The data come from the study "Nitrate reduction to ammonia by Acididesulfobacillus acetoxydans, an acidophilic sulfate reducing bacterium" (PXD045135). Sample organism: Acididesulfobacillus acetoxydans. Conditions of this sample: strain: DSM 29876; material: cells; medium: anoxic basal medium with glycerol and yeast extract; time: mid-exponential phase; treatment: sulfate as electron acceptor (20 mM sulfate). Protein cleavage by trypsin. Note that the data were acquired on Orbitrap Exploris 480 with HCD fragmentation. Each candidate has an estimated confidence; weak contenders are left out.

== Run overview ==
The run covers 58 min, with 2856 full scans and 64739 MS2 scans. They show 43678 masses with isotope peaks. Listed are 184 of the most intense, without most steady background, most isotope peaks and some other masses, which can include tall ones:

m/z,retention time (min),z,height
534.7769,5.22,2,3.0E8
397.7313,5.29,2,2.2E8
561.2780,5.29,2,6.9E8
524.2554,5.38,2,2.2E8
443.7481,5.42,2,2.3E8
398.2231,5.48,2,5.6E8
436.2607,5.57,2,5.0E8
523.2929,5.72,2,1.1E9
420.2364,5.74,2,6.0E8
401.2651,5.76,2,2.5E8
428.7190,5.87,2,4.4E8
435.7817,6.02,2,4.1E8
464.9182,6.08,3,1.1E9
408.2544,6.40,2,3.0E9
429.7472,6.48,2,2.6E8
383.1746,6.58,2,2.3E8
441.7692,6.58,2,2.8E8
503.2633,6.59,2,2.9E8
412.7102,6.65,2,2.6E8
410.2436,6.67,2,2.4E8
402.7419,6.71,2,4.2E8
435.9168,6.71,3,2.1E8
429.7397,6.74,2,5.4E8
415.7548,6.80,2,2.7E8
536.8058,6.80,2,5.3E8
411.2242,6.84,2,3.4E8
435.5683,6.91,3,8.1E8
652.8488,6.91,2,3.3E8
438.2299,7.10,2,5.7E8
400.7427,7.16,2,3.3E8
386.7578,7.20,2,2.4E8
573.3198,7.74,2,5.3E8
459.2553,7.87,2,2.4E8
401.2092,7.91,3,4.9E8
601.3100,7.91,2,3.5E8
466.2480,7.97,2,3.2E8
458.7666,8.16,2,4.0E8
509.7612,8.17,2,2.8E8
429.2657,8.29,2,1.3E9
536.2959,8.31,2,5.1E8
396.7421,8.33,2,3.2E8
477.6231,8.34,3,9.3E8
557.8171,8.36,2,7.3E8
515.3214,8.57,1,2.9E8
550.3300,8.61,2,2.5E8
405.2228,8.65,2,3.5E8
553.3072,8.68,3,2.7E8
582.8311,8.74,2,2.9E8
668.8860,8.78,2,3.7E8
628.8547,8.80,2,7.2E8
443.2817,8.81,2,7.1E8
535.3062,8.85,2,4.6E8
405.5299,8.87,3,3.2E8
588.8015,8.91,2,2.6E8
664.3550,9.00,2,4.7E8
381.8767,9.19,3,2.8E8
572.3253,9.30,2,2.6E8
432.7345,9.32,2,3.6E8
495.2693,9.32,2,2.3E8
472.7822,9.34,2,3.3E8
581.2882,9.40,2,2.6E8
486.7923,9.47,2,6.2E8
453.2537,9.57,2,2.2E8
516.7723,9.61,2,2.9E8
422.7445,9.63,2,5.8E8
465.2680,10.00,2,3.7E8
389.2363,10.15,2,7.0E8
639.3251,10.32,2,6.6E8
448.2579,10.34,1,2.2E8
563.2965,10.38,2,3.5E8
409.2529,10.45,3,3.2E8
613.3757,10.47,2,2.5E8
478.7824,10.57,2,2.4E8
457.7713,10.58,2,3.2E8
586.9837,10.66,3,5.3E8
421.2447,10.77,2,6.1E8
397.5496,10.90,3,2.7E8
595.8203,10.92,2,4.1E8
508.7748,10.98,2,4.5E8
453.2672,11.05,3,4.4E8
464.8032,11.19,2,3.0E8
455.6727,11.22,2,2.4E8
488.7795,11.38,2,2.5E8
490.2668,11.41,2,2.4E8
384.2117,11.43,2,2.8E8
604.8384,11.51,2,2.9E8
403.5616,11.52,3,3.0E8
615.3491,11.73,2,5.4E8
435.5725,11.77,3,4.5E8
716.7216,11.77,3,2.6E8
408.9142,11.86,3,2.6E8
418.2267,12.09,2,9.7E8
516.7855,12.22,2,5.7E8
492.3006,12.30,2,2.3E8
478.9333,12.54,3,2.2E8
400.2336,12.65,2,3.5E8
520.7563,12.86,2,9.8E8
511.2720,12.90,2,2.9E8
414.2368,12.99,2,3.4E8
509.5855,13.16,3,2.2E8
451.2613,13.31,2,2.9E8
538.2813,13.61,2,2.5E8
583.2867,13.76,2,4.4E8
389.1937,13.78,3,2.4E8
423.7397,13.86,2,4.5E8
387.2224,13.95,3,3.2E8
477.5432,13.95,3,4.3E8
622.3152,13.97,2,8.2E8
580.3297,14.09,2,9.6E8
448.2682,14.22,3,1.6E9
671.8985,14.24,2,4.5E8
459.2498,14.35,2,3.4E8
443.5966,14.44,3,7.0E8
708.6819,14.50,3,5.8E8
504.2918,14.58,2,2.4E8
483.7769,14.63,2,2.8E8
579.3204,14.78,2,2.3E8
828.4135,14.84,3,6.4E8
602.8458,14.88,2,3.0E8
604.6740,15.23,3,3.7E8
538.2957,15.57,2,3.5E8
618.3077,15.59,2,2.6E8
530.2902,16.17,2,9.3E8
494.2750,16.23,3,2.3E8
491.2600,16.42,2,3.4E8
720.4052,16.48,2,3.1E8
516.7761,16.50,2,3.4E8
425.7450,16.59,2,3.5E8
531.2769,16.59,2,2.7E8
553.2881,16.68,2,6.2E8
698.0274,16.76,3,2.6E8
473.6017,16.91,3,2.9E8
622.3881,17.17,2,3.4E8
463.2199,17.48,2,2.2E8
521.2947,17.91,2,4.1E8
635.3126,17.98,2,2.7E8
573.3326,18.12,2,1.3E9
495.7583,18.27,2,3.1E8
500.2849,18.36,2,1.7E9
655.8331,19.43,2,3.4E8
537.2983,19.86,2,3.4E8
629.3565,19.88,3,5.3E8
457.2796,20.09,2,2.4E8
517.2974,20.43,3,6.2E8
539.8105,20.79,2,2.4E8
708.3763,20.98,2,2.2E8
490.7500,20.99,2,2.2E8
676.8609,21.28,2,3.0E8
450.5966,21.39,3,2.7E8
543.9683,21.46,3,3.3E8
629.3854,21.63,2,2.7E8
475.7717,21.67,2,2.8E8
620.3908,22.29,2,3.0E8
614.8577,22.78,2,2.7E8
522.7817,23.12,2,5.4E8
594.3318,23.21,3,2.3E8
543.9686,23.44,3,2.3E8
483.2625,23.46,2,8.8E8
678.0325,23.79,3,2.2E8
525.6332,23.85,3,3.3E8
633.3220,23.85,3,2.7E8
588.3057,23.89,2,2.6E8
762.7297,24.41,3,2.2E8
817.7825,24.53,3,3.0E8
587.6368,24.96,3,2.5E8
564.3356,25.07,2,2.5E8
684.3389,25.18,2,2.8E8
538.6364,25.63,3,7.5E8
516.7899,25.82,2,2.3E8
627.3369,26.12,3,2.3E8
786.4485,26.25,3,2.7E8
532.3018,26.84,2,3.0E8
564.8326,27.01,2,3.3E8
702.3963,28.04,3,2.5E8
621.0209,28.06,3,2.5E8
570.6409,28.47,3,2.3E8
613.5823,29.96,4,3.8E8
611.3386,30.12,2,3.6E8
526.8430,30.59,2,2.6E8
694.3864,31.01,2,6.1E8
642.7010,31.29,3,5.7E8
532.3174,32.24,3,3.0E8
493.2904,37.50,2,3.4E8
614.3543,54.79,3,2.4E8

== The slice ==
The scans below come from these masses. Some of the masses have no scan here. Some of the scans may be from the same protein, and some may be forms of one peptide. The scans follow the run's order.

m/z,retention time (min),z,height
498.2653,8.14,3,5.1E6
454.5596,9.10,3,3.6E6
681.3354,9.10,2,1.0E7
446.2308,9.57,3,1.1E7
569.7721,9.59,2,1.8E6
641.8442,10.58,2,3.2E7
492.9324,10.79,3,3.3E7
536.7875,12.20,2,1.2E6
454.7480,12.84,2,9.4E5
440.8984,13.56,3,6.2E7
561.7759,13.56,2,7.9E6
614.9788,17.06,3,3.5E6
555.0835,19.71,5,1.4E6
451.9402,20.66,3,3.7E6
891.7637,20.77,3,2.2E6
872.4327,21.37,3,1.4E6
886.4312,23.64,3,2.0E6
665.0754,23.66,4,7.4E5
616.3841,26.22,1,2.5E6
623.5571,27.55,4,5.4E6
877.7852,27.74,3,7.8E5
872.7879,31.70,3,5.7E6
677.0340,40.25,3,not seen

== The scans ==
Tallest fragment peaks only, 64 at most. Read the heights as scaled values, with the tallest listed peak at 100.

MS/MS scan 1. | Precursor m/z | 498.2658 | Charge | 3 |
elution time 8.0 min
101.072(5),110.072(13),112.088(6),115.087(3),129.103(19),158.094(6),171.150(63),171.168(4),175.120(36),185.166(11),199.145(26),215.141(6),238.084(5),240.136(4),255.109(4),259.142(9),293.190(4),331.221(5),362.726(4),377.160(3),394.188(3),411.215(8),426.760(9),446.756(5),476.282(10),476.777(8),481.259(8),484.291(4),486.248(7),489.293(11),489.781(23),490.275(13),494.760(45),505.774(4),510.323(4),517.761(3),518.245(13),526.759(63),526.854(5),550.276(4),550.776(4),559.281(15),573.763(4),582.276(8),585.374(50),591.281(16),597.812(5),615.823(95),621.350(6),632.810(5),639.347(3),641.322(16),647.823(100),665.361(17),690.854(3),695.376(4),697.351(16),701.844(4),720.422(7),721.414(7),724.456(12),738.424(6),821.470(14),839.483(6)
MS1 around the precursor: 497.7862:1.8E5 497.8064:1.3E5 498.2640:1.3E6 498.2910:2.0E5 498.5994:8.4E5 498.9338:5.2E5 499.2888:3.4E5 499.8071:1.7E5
Peaks accounted for:
175.120,y1 +R
331.221,y2 +R
526.759,y8++
591.281,y9++ +E
647.823,y10++ +L
697.351,y11++ +V
199.145,b2 +VV
158.094,y1-NH3
494.760,y8-CH4SO++
518.245,y8-NH3++
559.281,y9-CH4SO++
582.276,y9-H2O++
615.823,y10-CH4SO++
665.361,y11-CH4SO++
171.150,a2
110.072,imm(H)
112.088,imm(R-NH3)
Peptide matches:
1. VVLEPM[+15.9949]NPHERR, probability 0.99
Source protein: RNA-binding protein KhpB (khpB, A0A8S0W1S5)

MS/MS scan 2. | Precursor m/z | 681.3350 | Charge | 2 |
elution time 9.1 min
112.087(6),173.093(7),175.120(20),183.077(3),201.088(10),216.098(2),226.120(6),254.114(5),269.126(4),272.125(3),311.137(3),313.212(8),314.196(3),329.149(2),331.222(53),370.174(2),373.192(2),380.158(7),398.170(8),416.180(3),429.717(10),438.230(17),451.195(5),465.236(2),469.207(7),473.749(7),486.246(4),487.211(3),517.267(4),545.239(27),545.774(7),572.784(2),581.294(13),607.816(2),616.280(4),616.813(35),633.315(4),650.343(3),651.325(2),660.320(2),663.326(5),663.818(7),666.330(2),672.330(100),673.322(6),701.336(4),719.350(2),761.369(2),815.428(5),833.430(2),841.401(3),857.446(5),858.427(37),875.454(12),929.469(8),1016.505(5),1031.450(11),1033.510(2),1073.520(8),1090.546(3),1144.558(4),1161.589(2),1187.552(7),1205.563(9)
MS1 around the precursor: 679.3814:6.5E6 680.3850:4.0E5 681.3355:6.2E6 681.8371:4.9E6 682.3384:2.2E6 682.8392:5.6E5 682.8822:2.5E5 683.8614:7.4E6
Peaks accounted for:
175.120,y1 +R
331.222,y2 +R
650.343,y5 +FGD
875.454,y7 +PQ
438.230,y7++
473.749,y8++ +A
517.267,y9++ +S
1090.546,y10 +G
545.774,y10++
1161.589,y11 +A
581.294,y11++
616.813,y12++ +A
201.088,b2 +EA
272.125,b3 +A
329.149,b4 +G
416.180,b5 +S
1031.450,b11
1187.552,b12 +R
313.212,y2-H2O
314.196,y2-NH3
486.246,y4-NH3
633.315,y5-NH3
761.369,y6-NH3
857.446,y7-H2O
858.427,y7-NH3
429.717,y7-NH3++
929.469,y8-NH3
465.236,y8-NH3++
1016.505,y9-NH3
1073.520,y10-NH3
1144.558,y11-NH3
572.784,y11-NH3++
183.077,b2-H2O
254.114,b3-H2O
311.137,b4-H2O
398.170,b5-H2O
469.207,b6-H2O
173.093,a2
672.330,precursor-H2O++
216.098,internal-AGS
226.120,internal-PQ
545.239,internal-PQFGD
701.336,internal-PQFGDR
112.087,imm(R-NH3)
Peptide matches:
1. EAAGSAPQFGDRR, probability 0.99
Source protein: Delta-aminolevulinic acid dehydratase (DEACI_2420, A0A8S0WGB8)

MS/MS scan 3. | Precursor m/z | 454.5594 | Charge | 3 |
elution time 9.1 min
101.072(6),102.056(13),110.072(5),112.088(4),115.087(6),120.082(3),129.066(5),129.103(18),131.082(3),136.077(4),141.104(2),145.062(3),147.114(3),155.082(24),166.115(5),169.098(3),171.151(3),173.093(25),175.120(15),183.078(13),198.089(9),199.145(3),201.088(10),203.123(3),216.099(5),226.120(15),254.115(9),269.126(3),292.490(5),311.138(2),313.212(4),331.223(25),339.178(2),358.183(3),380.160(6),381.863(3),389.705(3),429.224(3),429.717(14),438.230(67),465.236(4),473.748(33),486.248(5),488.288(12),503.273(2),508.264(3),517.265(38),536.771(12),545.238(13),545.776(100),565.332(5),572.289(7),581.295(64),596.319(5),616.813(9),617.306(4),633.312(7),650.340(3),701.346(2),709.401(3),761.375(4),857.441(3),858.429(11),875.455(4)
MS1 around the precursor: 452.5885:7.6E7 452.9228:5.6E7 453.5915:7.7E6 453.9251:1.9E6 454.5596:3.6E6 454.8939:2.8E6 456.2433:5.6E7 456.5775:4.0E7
Same neutral mass as scan 2, in a different charge state and at about the same time. Recurring here: that scan's y5, y7, y7++, y8++, y9++, y10++, y11++ and y12++.
Peaks accounted for:
175.120,y1 +R
331.223,y2 +R
166.115,y2++
503.273,y4 +GD
650.340,y5 +F
389.705,y6++ +Q
875.455,y7 +P
438.230,y7++
473.748,y8++ +A
517.265,y9++ +S
545.776,y10++ +G
581.295,y11++ +A
616.813,y12++ +A
201.088,b2 +EA
313.212,y2-H2O
429.224,y3-NH3
486.248,y4-NH3
633.312,y5-NH3
761.375,y6-NH3
857.441,y7-H2O
858.429,y7-NH3
429.717,y7-NH3++
465.236,y8-NH3++
508.264,y9-H2O++
536.771,y10-H2O++
572.289,y11-H2O++
183.078,b2-H2O
254.115,b3-H2O
311.138,b4-H2O
102.056,a1
173.093,a2
129.066,internal-AG
141.104,internal-AP-CO
145.062,internal-GS
169.098,internal-AP
198.089,internal-AGS-H2O
216.099,internal-AGS
226.120,internal-PQ
545.238,internal-PQFGD
101.072,imm(Q)
112.088,imm(R-NH3)
120.082,imm(F)
Peptide matches:
1. EAAGSAPQFGDRR, probability 0.99
Source protein: Delta-aminolevulinic acid dehydratase (DEACI_2420, A0A8S0WGB8)

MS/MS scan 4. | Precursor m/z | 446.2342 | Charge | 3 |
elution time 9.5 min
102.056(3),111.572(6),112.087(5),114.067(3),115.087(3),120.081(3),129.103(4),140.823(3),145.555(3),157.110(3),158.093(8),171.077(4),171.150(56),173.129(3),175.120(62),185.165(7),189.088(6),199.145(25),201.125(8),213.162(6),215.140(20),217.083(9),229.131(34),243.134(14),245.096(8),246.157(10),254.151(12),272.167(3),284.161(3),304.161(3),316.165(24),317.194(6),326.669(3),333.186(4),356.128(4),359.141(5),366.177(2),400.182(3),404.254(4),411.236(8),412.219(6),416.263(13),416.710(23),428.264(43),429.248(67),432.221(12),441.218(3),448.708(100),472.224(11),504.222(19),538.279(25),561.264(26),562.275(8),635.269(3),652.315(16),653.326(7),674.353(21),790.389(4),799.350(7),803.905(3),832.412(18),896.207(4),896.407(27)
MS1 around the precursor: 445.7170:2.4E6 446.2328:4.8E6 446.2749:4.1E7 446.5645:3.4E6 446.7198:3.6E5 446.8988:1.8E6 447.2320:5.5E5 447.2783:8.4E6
Compared with scan 1, the neutral mass is about 156.09 Da lighter. Shared peaks include that scan's b2 and y1. Moved by the same mass, divided by the ion's charge: scan 1's y8++ to 448.708 (y7++ here).
Peaks accounted for:
175.120,y1 +R
304.161,y2 +E
441.218,y3 +H
538.279,y4 +P
652.315,y5 +N
799.350,y6 +M[+15.9949]
400.182,y6++
896.407,y7 +P
448.708,y7++
199.145,b2 +VV
157.110,y1-H2O
158.093,y1-NH3
832.412,y7-CH4SO
416.710,y7-CH4SO++
504.222,y8-H2O++
561.264,y9-NH3++
171.150,a2
185.165,internal-VL-CO
213.162,internal-VL
215.140,internal-LE-CO
243.134,internal-LE
245.096,internal-PM[+15.9949]
359.141,internal-PM[+15.9949]N
102.056,imm(E)
112.087,imm(R-NH3)
Peptide matches:
1. VVLEPM[+15.9949]NPHER, probability 0.90
Source protein: RNA-binding protein KhpB (khpB, A0A8S0W1S5)

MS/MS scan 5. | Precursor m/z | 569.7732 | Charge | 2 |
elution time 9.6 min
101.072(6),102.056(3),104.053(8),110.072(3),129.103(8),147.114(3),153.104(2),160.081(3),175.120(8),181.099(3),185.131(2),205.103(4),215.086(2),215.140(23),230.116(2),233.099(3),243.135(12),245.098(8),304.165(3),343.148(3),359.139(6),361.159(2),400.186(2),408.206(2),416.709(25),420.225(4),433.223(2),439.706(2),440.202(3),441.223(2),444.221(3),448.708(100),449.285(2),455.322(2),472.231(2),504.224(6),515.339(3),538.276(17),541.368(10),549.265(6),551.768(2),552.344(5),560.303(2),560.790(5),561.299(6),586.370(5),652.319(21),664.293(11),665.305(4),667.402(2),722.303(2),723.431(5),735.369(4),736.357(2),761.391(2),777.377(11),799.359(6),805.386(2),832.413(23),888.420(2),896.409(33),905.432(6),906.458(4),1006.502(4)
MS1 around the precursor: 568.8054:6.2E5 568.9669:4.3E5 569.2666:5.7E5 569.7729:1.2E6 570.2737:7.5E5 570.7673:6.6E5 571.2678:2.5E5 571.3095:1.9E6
Relative to scan 4, the neutral mass is about 198.15 Da lighter. Recurring here: that scan's y2, y3, y4, y5, y6, y6++, y7 and y7++.
Peaks accounted for:
175.120,y1 +R
304.165,y2 +E
441.223,y3 +H
538.276,y4 +P
652.319,y5 +N
799.359,y6 +M[+15.9949]
400.186,y6++
896.409,y7 +P
448.708,y7++
243.135,b2 +LE
832.413,y7-CH4SO
416.709,y7-CH4SO++
439.706,y7-H2O++
504.224,y8-H2O++
215.140,a2
245.098,internal-PM[+15.9949]
359.139,internal-PM[+15.9949]N
102.056,imm(E)
104.053,imm(M)
110.072,imm(H)
Peptide matches:
1. LEPM[+15.9949]NPHER, probability 0.99
Source protein: RNA-binding protein KhpB (khpB, A0A8S0W1S5)

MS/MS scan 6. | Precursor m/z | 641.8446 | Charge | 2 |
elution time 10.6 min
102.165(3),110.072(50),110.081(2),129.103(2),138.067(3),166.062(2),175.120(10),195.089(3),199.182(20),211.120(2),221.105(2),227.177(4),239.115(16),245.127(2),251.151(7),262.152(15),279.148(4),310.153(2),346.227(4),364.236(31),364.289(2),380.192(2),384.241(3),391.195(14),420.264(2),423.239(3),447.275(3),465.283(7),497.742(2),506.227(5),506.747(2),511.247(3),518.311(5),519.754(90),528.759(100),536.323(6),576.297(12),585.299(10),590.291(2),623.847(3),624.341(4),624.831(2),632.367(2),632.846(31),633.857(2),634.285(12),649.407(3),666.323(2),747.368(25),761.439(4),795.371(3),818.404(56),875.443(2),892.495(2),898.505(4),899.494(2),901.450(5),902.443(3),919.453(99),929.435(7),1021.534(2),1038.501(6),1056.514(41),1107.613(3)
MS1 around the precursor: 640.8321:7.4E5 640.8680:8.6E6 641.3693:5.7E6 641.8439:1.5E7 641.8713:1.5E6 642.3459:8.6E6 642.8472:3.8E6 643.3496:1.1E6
Peaks accounted for:
175.120,y1 +R
262.152,y2 +S
391.195,y3 +E
506.227,y4 +D
634.285,y5 +Q
747.368,y6 +L
818.404,y7 +A
919.453,y8 +T
1056.514,y9 +H
528.759,y9++
585.299,y10++ +I
227.177,b2 +II
364.236,b3 +H
465.283,b4 +T
536.323,b5 +A
649.407,b6 +L
892.495,b8 +QD
1021.534,b9 +E
245.127,y2-NH3
901.450,y8-H2O
1038.501,y9-H2O
519.754,y9-H2O++
576.297,y10-H2O++
346.227,b3-H2O
447.275,b4-H2O
518.311,b5-H2O
199.182,a2
632.846,precursor-H2O++
211.120,internal-HT-CO
221.105,internal-HT-H2O
239.115,internal-HT
251.151,internal-IH
310.153,internal-HTA
423.239,internal-IHTA
110.072,imm(H)
Peptide matches:
1. IIHTALQDESR, probability 0.99
Source protein: RNA-binding protein KhpB (khpB, A0A8S0W1S5)

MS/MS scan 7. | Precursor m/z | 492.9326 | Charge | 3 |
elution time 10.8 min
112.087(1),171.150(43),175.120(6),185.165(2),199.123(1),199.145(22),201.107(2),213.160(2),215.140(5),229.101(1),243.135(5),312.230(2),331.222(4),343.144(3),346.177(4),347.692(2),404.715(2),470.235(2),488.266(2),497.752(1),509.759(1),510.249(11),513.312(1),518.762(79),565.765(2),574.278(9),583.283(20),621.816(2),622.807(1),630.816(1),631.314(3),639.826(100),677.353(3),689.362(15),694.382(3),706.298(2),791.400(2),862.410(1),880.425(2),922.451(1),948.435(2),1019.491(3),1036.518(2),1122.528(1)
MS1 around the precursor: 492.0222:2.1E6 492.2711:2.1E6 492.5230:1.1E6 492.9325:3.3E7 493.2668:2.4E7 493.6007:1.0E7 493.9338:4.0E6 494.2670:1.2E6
Relative to scan 1, the neutral mass is about 16.00 Da lighter. Shared peaks include that scan's b2, y1 and y2. Shifted by that mass, divided by the ion's charge: scan 1's y8++ to 518.762, y9++ to 583.283, y10++ to 639.826, y11++ to 689.362.
Peaks accounted for:
175.120,y1 +R
331.222,y2 +R
694.382,y5 +PHE
347.692,y5++
404.715,y6++ +N
470.235,y7++ +M
1036.518,y8 +P
518.762,y8++
583.283,y9++ +E
639.826,y10++ +L
689.362,y11++ +V
199.145,b2 +VV
312.230,b3 +L
677.353,y5-NH3
791.400,y6-NH3
1019.491,y8-NH3
509.759,y8-H2O++
510.249,y8-NH3++
574.278,y9-H2O++
630.816,y10-H2O++
631.314,y10-NH3++
171.150,a2
185.165,internal-VL-CO
201.107,internal-PM-CO
213.160,internal-VL
215.140,internal-LE-CO
229.101,internal-PM
243.135,internal-LE
343.144,internal-PMN
706.298,internal-PMNPHE
112.087,imm(R-NH3)
Peptide matches:
1. VVLEPMNPHERR, probability 0.99
Source protein: RNA-binding protein KhpB (khpB, A0A8S0W1S5)

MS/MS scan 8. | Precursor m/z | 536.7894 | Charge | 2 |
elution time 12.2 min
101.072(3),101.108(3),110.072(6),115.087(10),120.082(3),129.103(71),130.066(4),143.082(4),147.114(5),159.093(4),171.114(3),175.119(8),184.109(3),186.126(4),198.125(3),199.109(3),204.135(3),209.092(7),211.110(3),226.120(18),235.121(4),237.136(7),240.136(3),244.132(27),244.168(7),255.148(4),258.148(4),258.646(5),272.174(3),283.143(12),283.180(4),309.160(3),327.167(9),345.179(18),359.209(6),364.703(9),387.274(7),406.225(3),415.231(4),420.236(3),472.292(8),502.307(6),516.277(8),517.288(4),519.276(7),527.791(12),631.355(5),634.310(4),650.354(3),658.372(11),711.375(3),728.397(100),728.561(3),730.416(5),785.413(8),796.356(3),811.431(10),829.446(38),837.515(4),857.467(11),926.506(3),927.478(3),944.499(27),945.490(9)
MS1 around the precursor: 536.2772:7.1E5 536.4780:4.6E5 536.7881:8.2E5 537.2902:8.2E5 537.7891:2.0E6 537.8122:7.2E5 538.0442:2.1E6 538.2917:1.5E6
Peaks accounted for:
175.119,y1 +R
387.274,y3 +LV
502.307,y4 +D
728.397,y6 +PE
364.703,y6++
829.446,y7 +T
415.231,y7++
244.132,b2 +DK
345.179,b3 +T
711.375,y6-NH3
811.431,y7-H2O
406.225,y7-H2O++
226.120,b2-H2O
327.167,b3-H2O
171.114,internal-TP-CO
199.109,internal-TP
101.108,imm(K)
Peptide matches:
1. DKTPEDLVR, probability 0.99
Source protein: Fumarate reductase/succinate dehydrogenase flavoprotein domain protein (DEACI_3800, A0A8S0Y4W5)

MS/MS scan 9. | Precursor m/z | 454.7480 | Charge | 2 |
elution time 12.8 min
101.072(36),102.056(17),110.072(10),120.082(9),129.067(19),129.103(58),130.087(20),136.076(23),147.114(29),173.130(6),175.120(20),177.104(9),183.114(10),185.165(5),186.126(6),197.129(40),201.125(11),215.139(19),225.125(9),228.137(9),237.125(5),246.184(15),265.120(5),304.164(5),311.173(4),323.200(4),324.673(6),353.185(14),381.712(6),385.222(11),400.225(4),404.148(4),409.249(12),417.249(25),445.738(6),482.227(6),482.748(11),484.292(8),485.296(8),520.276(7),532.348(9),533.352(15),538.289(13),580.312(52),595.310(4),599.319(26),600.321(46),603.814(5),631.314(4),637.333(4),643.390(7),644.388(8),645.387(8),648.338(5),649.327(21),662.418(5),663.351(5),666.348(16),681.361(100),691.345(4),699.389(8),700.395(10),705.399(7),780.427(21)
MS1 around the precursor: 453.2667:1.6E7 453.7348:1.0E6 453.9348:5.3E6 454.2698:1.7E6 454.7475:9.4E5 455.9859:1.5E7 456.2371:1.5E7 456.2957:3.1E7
Peaks accounted for:
175.120,y1 +R
304.164,y2 +E
417.249,y3 +I
580.312,y4 +Y
681.361,y5 +T
780.427,y6 +V
129.067,b2 +GA
228.137,b3 +V
400.225,y3-NH3
663.351,y5-H2O
381.712,y6-H2O++
311.173,b4-H2O
101.072,a2
102.056,imm(E)
136.076,imm(Y)
Peptide matches:
1. GAVTYIER, probability 0.99
Source protein: Fumarate reductase/succinate dehydrogenase flavoprotein domain protein (DEACI_3800, A0A8S0Y4W5)
Probably mixed in: RIDVDVQTGKVK (3+, m/z 453.27): y1 147.114, y2 246.184, b3 385.222, b4 484.292, y5 532.348, b5 599.319

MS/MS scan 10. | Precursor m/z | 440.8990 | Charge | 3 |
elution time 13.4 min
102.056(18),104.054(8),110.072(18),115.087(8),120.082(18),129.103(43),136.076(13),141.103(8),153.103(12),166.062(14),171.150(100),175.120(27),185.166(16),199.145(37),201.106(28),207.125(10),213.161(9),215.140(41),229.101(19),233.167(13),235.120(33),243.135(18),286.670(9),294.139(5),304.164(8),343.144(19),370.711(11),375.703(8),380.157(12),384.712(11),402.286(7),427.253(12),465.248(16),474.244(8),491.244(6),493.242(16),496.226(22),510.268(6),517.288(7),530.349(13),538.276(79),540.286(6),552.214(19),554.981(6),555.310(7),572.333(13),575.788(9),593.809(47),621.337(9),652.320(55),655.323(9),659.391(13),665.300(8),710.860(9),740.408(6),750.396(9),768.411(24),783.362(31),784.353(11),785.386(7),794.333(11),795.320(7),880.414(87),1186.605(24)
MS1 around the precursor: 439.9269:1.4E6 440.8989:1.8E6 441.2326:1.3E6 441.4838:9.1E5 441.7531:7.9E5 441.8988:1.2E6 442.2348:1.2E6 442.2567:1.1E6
Against scan 4, this peptide measures about 16.01 Da lighter. Recurring here: that scan's b2, y1, y2, y4 and y5. Shifted by that mass: that scan's y6 to 783.362, y7 to 880.414.
Peaks accounted for:
175.120,y1 +R
304.164,y2 +E
538.276,y4 +PH
652.320,y5 +N
783.362,y6 +M
880.414,y7 +P
199.145,b2 +VV
496.226,y8-H2O++
171.150,a2
343.144,internal-PMN
102.056,imm(E)
104.054,imm(M)
110.072,imm(H)
Peptide matches:
1. VVLEPMNPHER, probability 0.99
Source protein: RNA-binding protein KhpB (khpB, A0A8S0W1S5)

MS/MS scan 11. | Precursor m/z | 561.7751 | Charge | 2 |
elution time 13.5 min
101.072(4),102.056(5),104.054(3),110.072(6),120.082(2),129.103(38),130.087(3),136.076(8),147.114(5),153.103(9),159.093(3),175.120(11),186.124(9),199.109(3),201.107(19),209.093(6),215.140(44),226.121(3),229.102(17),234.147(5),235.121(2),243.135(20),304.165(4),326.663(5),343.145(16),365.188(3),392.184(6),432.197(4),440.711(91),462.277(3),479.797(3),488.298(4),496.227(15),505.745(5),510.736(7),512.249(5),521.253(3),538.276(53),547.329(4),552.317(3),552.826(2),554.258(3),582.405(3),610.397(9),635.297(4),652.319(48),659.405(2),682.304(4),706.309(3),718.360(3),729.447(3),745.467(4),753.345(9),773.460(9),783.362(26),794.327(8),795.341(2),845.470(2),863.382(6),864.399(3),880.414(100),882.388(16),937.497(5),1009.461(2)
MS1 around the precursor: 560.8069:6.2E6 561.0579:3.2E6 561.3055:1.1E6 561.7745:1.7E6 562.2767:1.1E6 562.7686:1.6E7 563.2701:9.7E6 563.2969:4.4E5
Compared with scan 5, this peptide measures about 16.00 Da lighter. Recurring here: scan 5's b2, y1, y2, y4 and y5. Moved by the same mass, divided by the ion's charge: that scan's y6 to 783.362, y6++ to 392.184, y7 to 880.414, y7++ to 440.711.
Peaks accounted for:
175.120,y1 +R
304.165,y2 +E
538.276,y4 +PH
652.319,y5 +N
326.663,y5++
783.362,y6 +M
392.184,y6++
880.414,y7 +P
440.711,y7++
1009.461,y8 +E
243.135,b2 +LE
521.253,y4-NH3
635.297,y5-NH3
863.382,y7-NH3
432.197,y7-NH3++
496.227,y8-H2O++
215.140,a2
201.107,internal-PM-CO
229.102,internal-PM
235.121,internal-PH
343.145,internal-PMN
102.056,imm(E)
104.054,imm(M)
110.072,imm(H)
Peptide matches:
1. LEPMNPHER, probability 0.99
Source protein: RNA-binding protein KhpB (khpB, A0A8S0W1S5)

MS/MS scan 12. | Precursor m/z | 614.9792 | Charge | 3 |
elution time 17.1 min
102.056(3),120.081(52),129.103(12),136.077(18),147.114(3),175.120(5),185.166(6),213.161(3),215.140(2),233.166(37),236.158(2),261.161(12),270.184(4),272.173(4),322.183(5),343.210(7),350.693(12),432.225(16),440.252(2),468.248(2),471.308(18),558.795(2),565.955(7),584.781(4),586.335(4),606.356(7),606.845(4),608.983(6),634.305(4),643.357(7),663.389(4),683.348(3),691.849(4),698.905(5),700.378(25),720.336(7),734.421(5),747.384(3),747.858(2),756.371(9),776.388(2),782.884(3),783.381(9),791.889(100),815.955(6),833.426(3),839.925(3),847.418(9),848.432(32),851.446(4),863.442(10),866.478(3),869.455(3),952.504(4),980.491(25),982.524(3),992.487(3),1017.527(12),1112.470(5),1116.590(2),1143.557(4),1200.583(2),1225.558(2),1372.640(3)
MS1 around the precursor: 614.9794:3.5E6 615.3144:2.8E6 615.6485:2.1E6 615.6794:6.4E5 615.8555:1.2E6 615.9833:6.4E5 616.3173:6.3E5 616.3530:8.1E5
Peaks accounted for:
175.120,y1 +R
272.173,y2 +P
343.210,y3 +A
471.308,y4 +K
236.158,y4++
586.335,y5 +D
643.357,y6 +G
322.183,y6++
700.378,y7 +G
350.693,y7++
863.442,y8 +Y
432.225,y8++
992.487,y9 +E
691.849,y12++ +RYA
756.371,y13++ +E
791.889,y14++ +A
848.432,y15++ +L
565.955,y15+++
261.161,b2 +FL
851.446,b7
980.491,b8 +E
1143.557,b9 +Y
1200.583,b10 +G
683.348,y7-NH3
747.858,y13-NH3++
782.884,y14-H2O++
783.381,y14-NH3++
839.925,y15-NH3++
233.166,a2
608.983,precursor-H2O+++
102.056,imm(E)
120.081,imm(F)
136.077,imm(Y)
Peptide matches:
1. FLAERYAEYGGDKAPR, probability 0.99
Source protein: Fumarate reductase/succinate dehydrogenase flavoprotein domain protein (DEACI_3800, A0A8S0Y4W5)
Probably mixed in: IVGIAQTEAEAK (2+, m/z 615.34): y1 147.114, b2 213.161, b3 270.184, y7 776.388, y8 847.418, y10 1017.527, y11 1116.590

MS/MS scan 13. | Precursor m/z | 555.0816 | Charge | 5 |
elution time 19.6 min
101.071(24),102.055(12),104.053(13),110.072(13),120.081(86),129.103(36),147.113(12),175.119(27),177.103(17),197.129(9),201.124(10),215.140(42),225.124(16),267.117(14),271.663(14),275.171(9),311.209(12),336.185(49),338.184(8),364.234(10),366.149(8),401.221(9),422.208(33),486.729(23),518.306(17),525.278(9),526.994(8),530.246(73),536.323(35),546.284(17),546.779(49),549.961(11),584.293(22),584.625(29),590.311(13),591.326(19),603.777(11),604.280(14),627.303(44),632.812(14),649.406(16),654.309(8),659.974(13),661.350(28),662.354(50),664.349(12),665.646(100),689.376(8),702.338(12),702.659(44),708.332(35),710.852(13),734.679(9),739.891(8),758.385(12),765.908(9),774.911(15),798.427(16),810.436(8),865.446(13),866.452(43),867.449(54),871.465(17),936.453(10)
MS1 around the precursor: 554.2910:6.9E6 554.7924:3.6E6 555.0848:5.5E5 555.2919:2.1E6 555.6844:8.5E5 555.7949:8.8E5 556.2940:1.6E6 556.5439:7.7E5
Compared with scan 6, this peptide measures about 1488.70 Da heavier. Shared peaks include that scan's b3, b5, b6 and y1.
Peaks accounted for:
175.119,y1 +R
271.663,y4++ +PNR
336.185,y5++ +E
422.208,y7++ +GD
486.729,y8++ +E
530.246,y9++ +S
603.777,y10++ +F
654.309,y11++ +T
584.293,y15+++
627.303,y16+++ +E
665.646,y17+++ +D
708.332,y18+++ +Q
364.234,b3 +IIH
536.323,b5 +TA
649.406,b6 +L
689.376,b12++
518.306,b5-H2O
774.911,b14-NH3++
201.124,internal-IS
101.071,imm(Q)
102.055,imm(E)
110.072,imm(H)
120.081,imm(F)
584.625,y15+++ iso1
604.280,y10++ iso1
Peptide matches:
1. IIHTALQDESRISTFSEGDEPNRR, probability 0.99
Source protein: RNA-binding protein KhpB (khpB, A0A8S0W1S5)

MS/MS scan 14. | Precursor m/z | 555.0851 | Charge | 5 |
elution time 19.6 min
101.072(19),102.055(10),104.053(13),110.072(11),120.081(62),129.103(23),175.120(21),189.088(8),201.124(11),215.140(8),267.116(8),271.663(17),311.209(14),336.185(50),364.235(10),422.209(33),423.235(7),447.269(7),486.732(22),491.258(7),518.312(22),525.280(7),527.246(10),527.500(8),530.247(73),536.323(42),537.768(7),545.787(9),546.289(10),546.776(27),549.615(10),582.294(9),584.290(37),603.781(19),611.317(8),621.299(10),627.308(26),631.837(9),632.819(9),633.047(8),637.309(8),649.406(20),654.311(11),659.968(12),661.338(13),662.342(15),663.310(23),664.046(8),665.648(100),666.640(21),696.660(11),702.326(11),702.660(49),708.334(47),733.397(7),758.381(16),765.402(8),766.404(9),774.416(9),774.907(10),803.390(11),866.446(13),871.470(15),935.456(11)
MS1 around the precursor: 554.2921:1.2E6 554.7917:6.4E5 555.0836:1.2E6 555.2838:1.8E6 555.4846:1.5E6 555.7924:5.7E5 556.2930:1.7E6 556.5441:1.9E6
Same precursor as scan 13 and at about the same time. The peaks in common include that scan's y8++, y9++, y10++, y11++, y15+++, y16+++, y17+++ and y18+++.
Peaks accounted for:
175.120,y1 +R
271.663,y4++ +PNR
336.185,y5++ +E
422.209,y7++ +GD
486.732,y8++ +E
530.247,y9++ +S
603.781,y10++ +F
654.311,y11++ +T
584.290,y15+++
627.308,y16+++ +E
665.648,y17+++ +D
708.334,y18+++ +Q
803.390,y21+++ +TAL
364.235,b3 +IIH
536.323,b5 +TA
649.406,b6 +L
447.269,b4-H2O
518.312,b5-H2O
545.787,b10-H2O++
774.416,b14-H2O++
774.907,b14-NH3++
189.088,internal-ST
201.124,internal-IS
423.235,internal-IHTA
101.072,imm(Q)
102.055,imm(E)
110.072,imm(H)
120.081,imm(F)
546.289,b10-H2O++ iso1
Peptide matches:
1. IIHTALQDESRISTFSEGDEPNRR, probability 0.99
Source protein: RNA-binding protein KhpB (khpB, A0A8S0W1S5)

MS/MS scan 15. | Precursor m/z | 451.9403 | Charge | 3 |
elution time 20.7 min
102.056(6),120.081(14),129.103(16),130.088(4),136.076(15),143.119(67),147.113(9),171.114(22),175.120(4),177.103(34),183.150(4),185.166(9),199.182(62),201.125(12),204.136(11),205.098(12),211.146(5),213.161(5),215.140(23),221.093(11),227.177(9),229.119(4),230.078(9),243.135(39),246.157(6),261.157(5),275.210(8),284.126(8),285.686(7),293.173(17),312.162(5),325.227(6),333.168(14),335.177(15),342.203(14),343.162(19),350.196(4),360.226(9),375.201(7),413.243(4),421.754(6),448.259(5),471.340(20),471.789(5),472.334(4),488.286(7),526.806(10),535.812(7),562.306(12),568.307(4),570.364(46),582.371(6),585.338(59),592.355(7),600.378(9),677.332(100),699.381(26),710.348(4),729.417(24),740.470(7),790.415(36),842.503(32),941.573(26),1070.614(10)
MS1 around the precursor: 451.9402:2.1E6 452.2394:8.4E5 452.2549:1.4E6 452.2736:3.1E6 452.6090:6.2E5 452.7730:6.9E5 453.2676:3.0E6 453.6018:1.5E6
Peaks accounted for:
147.113,y1 +K
275.210,y2 +K
600.378,y5 +EPV
729.417,y6 +E
842.503,y7 +L
421.754,y7++
941.573,y8 +V
1070.614,y9 +E
535.812,y9++
592.355,y10++ +I
171.114,b2 +AV
413.243,b4 +IE
129.103,y1-H2O
130.088,y1-NH3
582.371,y5-H2O
526.806,y9-H2O++
143.119,a2
325.227,internal-PVK
102.056,imm(E)
Peptide matches:
1. AVIEVLEEPVKK, probability 0.99
Source protein: RNA-binding protein KhpB (khpB, A0A8S0W1S5)
Probably mixed in: LIDNLMGK (2+, m/z 452.25): y2 204.136, b2 227.177, y3 335.177, b3 342.203, y4 448.259, y5 562.306, y6 677.332, y7 790.415

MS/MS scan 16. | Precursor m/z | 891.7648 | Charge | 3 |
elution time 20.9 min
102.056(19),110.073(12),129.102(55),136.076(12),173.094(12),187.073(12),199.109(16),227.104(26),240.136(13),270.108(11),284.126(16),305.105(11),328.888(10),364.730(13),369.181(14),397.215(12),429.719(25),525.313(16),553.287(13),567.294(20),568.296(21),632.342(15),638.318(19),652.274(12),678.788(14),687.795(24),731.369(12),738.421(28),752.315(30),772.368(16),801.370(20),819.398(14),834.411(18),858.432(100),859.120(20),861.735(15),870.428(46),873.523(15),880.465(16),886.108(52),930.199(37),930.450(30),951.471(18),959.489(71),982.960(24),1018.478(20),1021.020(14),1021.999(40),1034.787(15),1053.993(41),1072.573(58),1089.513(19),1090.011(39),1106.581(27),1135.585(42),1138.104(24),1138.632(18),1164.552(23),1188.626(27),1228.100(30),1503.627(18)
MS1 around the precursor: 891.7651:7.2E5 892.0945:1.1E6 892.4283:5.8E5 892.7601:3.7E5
Peaks accounted for:
364.730,y7++
553.287,y10++ +MMD
982.960,y19++
1018.478,y20++ +A
1053.993,y21++ +A
1089.513,y22++ +A
173.094,b2 +TA
567.294,b6
638.318,b7 +A
1021.999,y21-CH4SO++
819.398,b10-H2O
870.428,precursor-CH4SO+++
110.073,imm(H)
1090.011,y22++ iso1
Peptide matches:
1. TAVSHAAAGADM[+15.9949]VAPSDMMDGRVGAIR, probability 0.70
2. TAVSHAAAGADMVAPSDM[+15.9949]MDGRVGAIR, probability 0.10
3. TAVSHAAAGADMVAPSDMM[+15.9949]DGRVGAIR, probability 0.10
Source protein: Delta-aminolevulinic acid dehydratase (DEACI_2420, A0A8S0WGB8)
Probably mixed in: SKESADGGEAAGGGEAEVLTPEEQLSR (3+, m/z 892.09): y5 632.342, y7 858.432, y8 959.489, y9 1072.573, b17 1503.627

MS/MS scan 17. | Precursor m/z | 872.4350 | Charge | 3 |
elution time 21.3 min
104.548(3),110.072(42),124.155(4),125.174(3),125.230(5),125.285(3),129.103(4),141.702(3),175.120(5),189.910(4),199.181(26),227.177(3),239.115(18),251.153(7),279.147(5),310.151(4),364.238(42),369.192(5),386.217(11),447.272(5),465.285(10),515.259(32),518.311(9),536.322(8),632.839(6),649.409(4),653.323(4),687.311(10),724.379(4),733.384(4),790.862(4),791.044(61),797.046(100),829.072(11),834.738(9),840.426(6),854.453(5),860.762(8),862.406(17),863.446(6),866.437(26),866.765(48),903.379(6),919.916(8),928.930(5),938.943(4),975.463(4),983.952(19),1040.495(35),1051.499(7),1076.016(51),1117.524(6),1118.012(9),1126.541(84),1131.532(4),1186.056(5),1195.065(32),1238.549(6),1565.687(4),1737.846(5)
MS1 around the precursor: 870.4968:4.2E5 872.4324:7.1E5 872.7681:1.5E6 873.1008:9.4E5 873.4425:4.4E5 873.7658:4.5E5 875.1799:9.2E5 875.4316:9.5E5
Relative to scan 13, the neutral mass is about 156.09 Da lighter. Shared peaks include that scan's b3, b5, b6 and y1.
Peaks accounted for:
175.120,y1 +R
386.217,y3 +PN
515.259,y4 +E
687.311,y6 +GD
903.379,y8 +SE
1238.549,y11 +STF
862.406,y15++
919.916,y16++ +D
983.952,y17++ +Q
1040.495,y18++ +L
1076.016,y19++ +A
1126.541,y20++ +T
1195.065,y21++ +H
797.046,y21+++
834.738,y22+++ +I
227.177,b2 +II
364.238,b3 +H
465.285,b4 +T
536.322,b5 +A
649.409,b6 +L
632.839,b11++
369.192,y3-NH3
1117.524,y20-H2O++
1118.012,y20-NH3++
1186.056,y21-H2O++
447.272,b4-H2O
518.311,b5-H2O
724.379,b13-NH3++
199.181,a2
866.437,precursor-H2O+++
866.765,precursor-NH3+++
239.115,internal-HT
251.153,internal-IH
310.151,internal-HTA
110.072,imm(H)
Peptide matches:
1. IIHTALQDESRISTFSEGDEPNR, probability 0.99
Source protein: RNA-binding protein KhpB (khpB, A0A8S0W1S5)

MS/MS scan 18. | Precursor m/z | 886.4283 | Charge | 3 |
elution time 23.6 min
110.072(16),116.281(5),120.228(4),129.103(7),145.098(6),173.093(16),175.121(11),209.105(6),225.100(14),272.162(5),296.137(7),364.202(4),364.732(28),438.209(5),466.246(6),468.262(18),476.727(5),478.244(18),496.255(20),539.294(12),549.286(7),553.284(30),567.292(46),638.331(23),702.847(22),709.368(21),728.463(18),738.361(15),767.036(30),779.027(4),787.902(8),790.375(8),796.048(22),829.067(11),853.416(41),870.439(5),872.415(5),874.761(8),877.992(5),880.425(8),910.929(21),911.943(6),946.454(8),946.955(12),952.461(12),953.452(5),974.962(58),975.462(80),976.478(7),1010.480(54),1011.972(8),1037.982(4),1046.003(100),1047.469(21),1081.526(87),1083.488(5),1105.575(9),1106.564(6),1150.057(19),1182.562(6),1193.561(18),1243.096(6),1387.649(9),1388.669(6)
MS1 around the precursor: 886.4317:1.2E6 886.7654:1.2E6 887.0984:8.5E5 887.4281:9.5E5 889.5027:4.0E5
Peaks accounted for:
175.121,y1 +R
728.463,y7
364.732,y7++
1105.575,y10 +MMD
553.284,y10++
702.847,y13++ +PSD
738.361,y14++ +A
787.902,y15++ +V
853.416,y16++ +M
910.929,y17++ +D
946.454,y18++ +A
974.962,y19++ +G
1010.480,y20++ +A
1046.003,y21++ +A
1081.526,y22++ +A
1150.057,y23++ +H
1193.561,y24++ +S
796.048,y24+++
1243.096,y25++ +V
829.067,y25+++
173.093,b2 +TA
272.162,b3 +V
496.255,b5 +SH
567.292,b6 +A
638.331,b7 +A
709.368,b8 +A
952.461,b11 +GAD
476.727,b11++
1083.488,b12 +M
1182.562,b13 +V
1387.649,y13-NH3
478.244,b5-H2O
549.286,b6-H2O
145.098,a2
468.262,a5
539.294,a6
880.425,precursor-H2O+++
209.105,internal-HA
225.100,internal-SH
296.137,internal-SHA
110.072,imm(H)
946.955,y18++ iso1
975.462,y19++ iso1
Peptide matches:
1. TAVSHAAAGADMVAPSDMMDGRVGAIR, probability 0.99
Source protein: Delta-aminolevulinic acid dehydratase (DEACI_2420, A0A8S0WGB8)

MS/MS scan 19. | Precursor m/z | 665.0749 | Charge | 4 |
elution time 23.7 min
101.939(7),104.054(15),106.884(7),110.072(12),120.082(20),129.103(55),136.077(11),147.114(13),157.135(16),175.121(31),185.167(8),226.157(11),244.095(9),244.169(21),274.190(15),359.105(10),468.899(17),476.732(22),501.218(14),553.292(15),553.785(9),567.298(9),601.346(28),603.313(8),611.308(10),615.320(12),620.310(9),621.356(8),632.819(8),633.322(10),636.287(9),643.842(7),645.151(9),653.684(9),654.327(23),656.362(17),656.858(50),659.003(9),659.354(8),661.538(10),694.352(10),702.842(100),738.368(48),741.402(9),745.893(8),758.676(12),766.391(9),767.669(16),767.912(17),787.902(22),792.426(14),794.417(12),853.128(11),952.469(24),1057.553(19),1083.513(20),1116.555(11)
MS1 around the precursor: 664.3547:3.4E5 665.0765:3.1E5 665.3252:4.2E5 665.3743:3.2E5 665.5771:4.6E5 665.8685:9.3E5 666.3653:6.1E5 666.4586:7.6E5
The same neutral mass as scan 18, at another charge and at about the same time. Recurring here: that scan's b6, b11, b11++, y1, y10++, y13++, y14++ and y15++.
Peaks accounted for:
175.121,y1 +R
553.292,y10++
654.327,y12++ +SD
702.842,y13++ +P
468.899,y13+++
738.368,y14++ +A
787.902,y15++ +V
567.298,b6
766.391,b9 +AAG
952.469,b11 +AD
476.732,b11++
1083.513,b12 +M
244.169,a3
244.095,internal-GAD
104.054,imm(M)
110.072,imm(H)
Peptide matches:
1. TAVSHAAAGADMVAPSDMMDGRVGAIR, probability 0.90
Source protein: Delta-aminolevulinic acid dehydratase (DEACI_2420, A0A8S0WGB8)

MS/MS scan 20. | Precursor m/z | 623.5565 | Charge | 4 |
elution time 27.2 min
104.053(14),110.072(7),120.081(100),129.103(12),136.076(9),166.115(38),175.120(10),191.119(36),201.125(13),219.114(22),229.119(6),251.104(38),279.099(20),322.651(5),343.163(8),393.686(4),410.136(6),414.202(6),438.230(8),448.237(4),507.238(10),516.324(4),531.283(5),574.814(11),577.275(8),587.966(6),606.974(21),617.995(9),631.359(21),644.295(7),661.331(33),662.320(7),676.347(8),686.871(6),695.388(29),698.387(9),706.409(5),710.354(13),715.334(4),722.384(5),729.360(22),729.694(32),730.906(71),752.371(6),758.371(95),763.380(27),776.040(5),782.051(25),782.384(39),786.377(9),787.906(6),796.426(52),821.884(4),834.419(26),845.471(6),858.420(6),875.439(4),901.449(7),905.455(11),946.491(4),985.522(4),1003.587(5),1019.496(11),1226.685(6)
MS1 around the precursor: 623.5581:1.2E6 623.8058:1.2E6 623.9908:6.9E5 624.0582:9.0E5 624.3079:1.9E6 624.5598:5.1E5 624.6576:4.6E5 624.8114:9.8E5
Against scan 3, the neutral mass is about 1129.54 Da heavier. The peaks in common include that scan's y1, y2++ and y7++.
Peaks accounted for:
175.120,y1 +R
166.115,y2++ +R
438.230,y7++
946.491,y8 +A
587.966,y16+++
606.974,y17+++ +G
661.331,y18+++ +Y
710.354,y19+++ +F
729.360,y20+++ +G
758.371,y21+++ +S
782.051,y22+++ +A
219.114,b2 +FA
858.420,y7-NH3
901.449,y17-NH3++
191.119,a2
120.081,imm(F)
136.076,imm(Y)
729.694,y20+++ iso1
782.384,y22+++ iso1
Peptide matches:
1. FASGFYGPFREAAGSAPQFGDRR, probability 0.99
Source protein: Delta-aminolevulinic acid dehydratase (DEACI_2420, A0A8S0WGB8)
Probably mixed in: DLNAASVEAAMR (2+, m/z 624.31): b2 229.119, b3 343.163, b4 414.202, y4 448.237, y5 577.275, y6 676.347, y7 763.380, y8 834.419, y9 905.455, y10 1019.496

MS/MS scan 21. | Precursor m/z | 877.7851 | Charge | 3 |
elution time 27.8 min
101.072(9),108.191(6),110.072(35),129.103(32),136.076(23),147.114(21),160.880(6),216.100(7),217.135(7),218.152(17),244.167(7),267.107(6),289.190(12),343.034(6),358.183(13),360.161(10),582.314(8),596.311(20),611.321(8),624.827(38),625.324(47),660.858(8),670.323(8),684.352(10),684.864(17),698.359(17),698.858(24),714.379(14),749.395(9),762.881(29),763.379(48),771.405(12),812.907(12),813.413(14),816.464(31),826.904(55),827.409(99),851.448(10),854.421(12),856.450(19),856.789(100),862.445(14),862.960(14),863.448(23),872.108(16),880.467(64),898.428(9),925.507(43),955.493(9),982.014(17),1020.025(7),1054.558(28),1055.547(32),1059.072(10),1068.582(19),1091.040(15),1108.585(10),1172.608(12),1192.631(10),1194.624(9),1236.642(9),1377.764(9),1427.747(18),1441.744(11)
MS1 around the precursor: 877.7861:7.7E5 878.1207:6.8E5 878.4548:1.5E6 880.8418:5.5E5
Peaks accounted for:
147.114,y1 +K
218.152,y2 +A
289.190,y3 +A
670.323,y6 +M[+15.9949]AY
880.467,y8 +PI
1236.642,y11 +EQV
925.507,b9
1054.558,b10 +E
596.311,b11++ +H
624.827,b12++ +G
698.359,b13++ +F
762.881,b14++ +E
826.904,b15++ +Q
816.464,y8-CH4SO
863.448,y8-NH3
129.103,a2
856.450,precursor-CH4SO+++
872.108,precursor-NH3+++
358.183,internal-PIM[+15.9949]
101.072,imm(Q)
110.072,imm(H)
136.076,imm(Y)
625.324,b12++ iso1
698.858,b13++ iso1
763.379,b14++ iso1
827.409,b15++ iso1
Peptide matches:
1. VGAIREALDEHGFEQVPIM[+15.9949]AYAAK, probability 0.99
Source protein: Delta-aminolevulinic acid dehydratase (DEACI_2420, A0A8S0WGB8)

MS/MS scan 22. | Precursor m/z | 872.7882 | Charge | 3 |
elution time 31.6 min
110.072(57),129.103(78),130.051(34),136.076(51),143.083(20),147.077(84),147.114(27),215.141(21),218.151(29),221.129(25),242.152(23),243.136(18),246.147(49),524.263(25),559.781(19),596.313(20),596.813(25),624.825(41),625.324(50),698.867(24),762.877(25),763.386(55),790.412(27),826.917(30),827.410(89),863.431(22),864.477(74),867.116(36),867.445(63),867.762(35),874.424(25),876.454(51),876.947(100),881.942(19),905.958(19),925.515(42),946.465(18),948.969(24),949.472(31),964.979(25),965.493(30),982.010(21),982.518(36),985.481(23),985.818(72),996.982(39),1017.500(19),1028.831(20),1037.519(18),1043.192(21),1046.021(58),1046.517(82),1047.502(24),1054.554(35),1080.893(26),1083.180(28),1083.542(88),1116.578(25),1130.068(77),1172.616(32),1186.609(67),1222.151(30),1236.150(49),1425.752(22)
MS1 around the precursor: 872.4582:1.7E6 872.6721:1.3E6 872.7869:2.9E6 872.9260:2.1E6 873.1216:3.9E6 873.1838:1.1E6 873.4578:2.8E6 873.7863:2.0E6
Peaks accounted for:
147.114,y1 +K
218.151,y2 +A
864.477,y8
925.515,b9
1054.554,b10 +E
596.313,b11++ +H
624.825,b12++ +G
762.877,b14++ +FE
826.917,b15++ +Q
876.454,b16++ +V
1037.519,b10-NH3
867.445,b16-H2O++
129.103,a2
242.152,internal-GAI
110.072,imm(H)
136.076,imm(Y)
596.813,b11++ iso1
625.324,b12++ iso1
Peptide matches:
1. VGAIREALDEHGFEQVPIMAYAAK as its M+1 isotope, probability 0.90
Source protein: Delta-aminolevulinic acid dehydratase (DEACI_2420, A0A8S0WGB8)

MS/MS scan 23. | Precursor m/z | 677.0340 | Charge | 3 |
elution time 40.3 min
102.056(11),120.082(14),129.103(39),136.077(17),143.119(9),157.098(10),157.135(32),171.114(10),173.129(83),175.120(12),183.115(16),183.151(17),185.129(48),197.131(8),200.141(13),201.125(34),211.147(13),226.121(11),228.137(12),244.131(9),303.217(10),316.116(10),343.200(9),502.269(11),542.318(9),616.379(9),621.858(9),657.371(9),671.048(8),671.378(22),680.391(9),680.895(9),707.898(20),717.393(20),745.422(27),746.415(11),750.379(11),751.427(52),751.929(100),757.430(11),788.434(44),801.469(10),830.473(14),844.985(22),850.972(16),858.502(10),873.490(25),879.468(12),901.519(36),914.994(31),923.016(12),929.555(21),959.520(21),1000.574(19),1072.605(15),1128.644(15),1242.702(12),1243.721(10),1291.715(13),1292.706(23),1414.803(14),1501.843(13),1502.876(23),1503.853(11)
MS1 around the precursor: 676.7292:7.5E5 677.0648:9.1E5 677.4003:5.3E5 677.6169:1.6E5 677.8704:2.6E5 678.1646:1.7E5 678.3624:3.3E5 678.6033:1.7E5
Peaks accounted for:
717.393,y6
830.473,y7 +L
959.520,y8 +E
1072.605,y9 +I
1242.702,y11 +GL
621.858,y11++
657.371,y12++ +A
1414.803,y13 +T
707.898,y13++
757.430,y14++ +V
914.994,y17++ +EDA
201.125,b2 +TV
129.103,y1-H2O
183.115,b2-H2O
173.129,a2
316.116,internal-EDA
343.200,internal-AVTA
102.056,imm(E)
Peptide matches:
1. TVEDAVTAGLIELGVEREK, probability 0.99
Source protein: RNA-binding protein KhpB (khpB, A0A8S0W1S5)
Probably mixed in: IAVGSVPIYQAAIEAIEKR (3+, m/z 676.73): y1 175.120, b2 185.129, y2 303.217, y5 616.379, y6 745.422, y7 858.502, y10 1128.644, y13 1501.843

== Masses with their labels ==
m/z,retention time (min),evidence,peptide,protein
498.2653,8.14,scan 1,VVLEPM[+15.9949]NPHERR,khpB
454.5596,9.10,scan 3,EAAGSAPQFGDRR,Delta-aminolevulinic acid dehydratase (A0A8S0WGB8)
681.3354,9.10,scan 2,EAAGSAPQFGDRR,Delta-aminolevulinic acid dehydratase (A0A8S0WGB8)
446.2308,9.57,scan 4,VVLEPM[+15.9949]NPHER,khpB
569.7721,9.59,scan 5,LEPM[+15.9949]NPHER,khpB
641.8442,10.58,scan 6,IIHTALQDESR,khpB
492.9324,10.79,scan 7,VVLEPMNPHERR,khpB
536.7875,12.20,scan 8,DKTPEDLVR,Fumarate reductase/succinate dehydrogenase flavoprotein domain protein (A0A8S0Y4W5)
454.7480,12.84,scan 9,GAVTYIER,Fumarate reductase/succinate dehydrogenase flavoprotein domain protein (A0A8S0Y4W5)
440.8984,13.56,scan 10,VVLEPMNPHER,khpB
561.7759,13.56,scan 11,LEPMNPHER,khpB
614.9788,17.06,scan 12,FLAERYAEYGGDKAPR,Fumarate reductase/succinate dehydrogenase flavoprotein domain protein (A0A8S0Y4W5)
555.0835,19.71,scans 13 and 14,IIHTALQDESRISTFSEGDEPNRR,khpB
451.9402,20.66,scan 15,AVIEVLEEPVKK,khpB
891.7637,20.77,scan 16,TAVSHAAAGADM[+15.9949]VAPSDMMDGRVGAIR (site uncertain),Delta-aminolevulinic acid dehydratase (A0A8S0WGB8)
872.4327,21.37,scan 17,IIHTALQDESRISTFSEGDEPNR,khpB
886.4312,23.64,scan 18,TAVSHAAAGADMVAPSDMMDGRVGAIR,Delta-aminolevulinic acid dehydratase (A0A8S0WGB8)
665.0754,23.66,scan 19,TAVSHAAAGADMVAPSDMMDGRVGAIR,Delta-aminolevulinic acid dehydratase (A0A8S0WGB8)
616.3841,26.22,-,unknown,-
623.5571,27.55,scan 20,FASGFYGPFREAAGSAPQFGDRR,Delta-aminolevulinic acid dehydratase (A0A8S0WGB8)
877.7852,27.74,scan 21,VGAIREALDEHGFEQVPIM[+15.9949]AYAAK,Delta-aminolevulinic acid dehydratase (A0A8S0WGB8)
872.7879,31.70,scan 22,VGAIREALDEHGFEQVPIMAYAAK as its M+1 isotope,Delta-aminolevulinic acid dehydratase (A0A8S0WGB8)
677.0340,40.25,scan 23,TVEDAVTAGLIELGVEREK,khpB

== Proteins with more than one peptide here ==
- Scans 1, 4, 5, 6, 7, 10, 11, 13, 14, 15, 17 and 23: 8 peptides of RNA-binding protein KhpB (khpB, A0A8S0W1S5). These scans cover residues 10-40 and 165-200 of its 211 residues.
- Scans 2, 3, 16, 18, 19, 20, 21 and 22: 4 peptides of Delta-aminolevulinic acid dehydratase (DEACI_2420, A0A8S0WGB8). These scans cover residues 149-217 of its 324 residues.
- Scans 8, 9 and 12: 3 peptides of Fumarate reductase/succinate dehydrogenase flavoprotein domain protein (DEACI_3800, A0A8S0Y4W5). These scans cover residues 74-82, 277-292 and 411-418 of its 583 residues.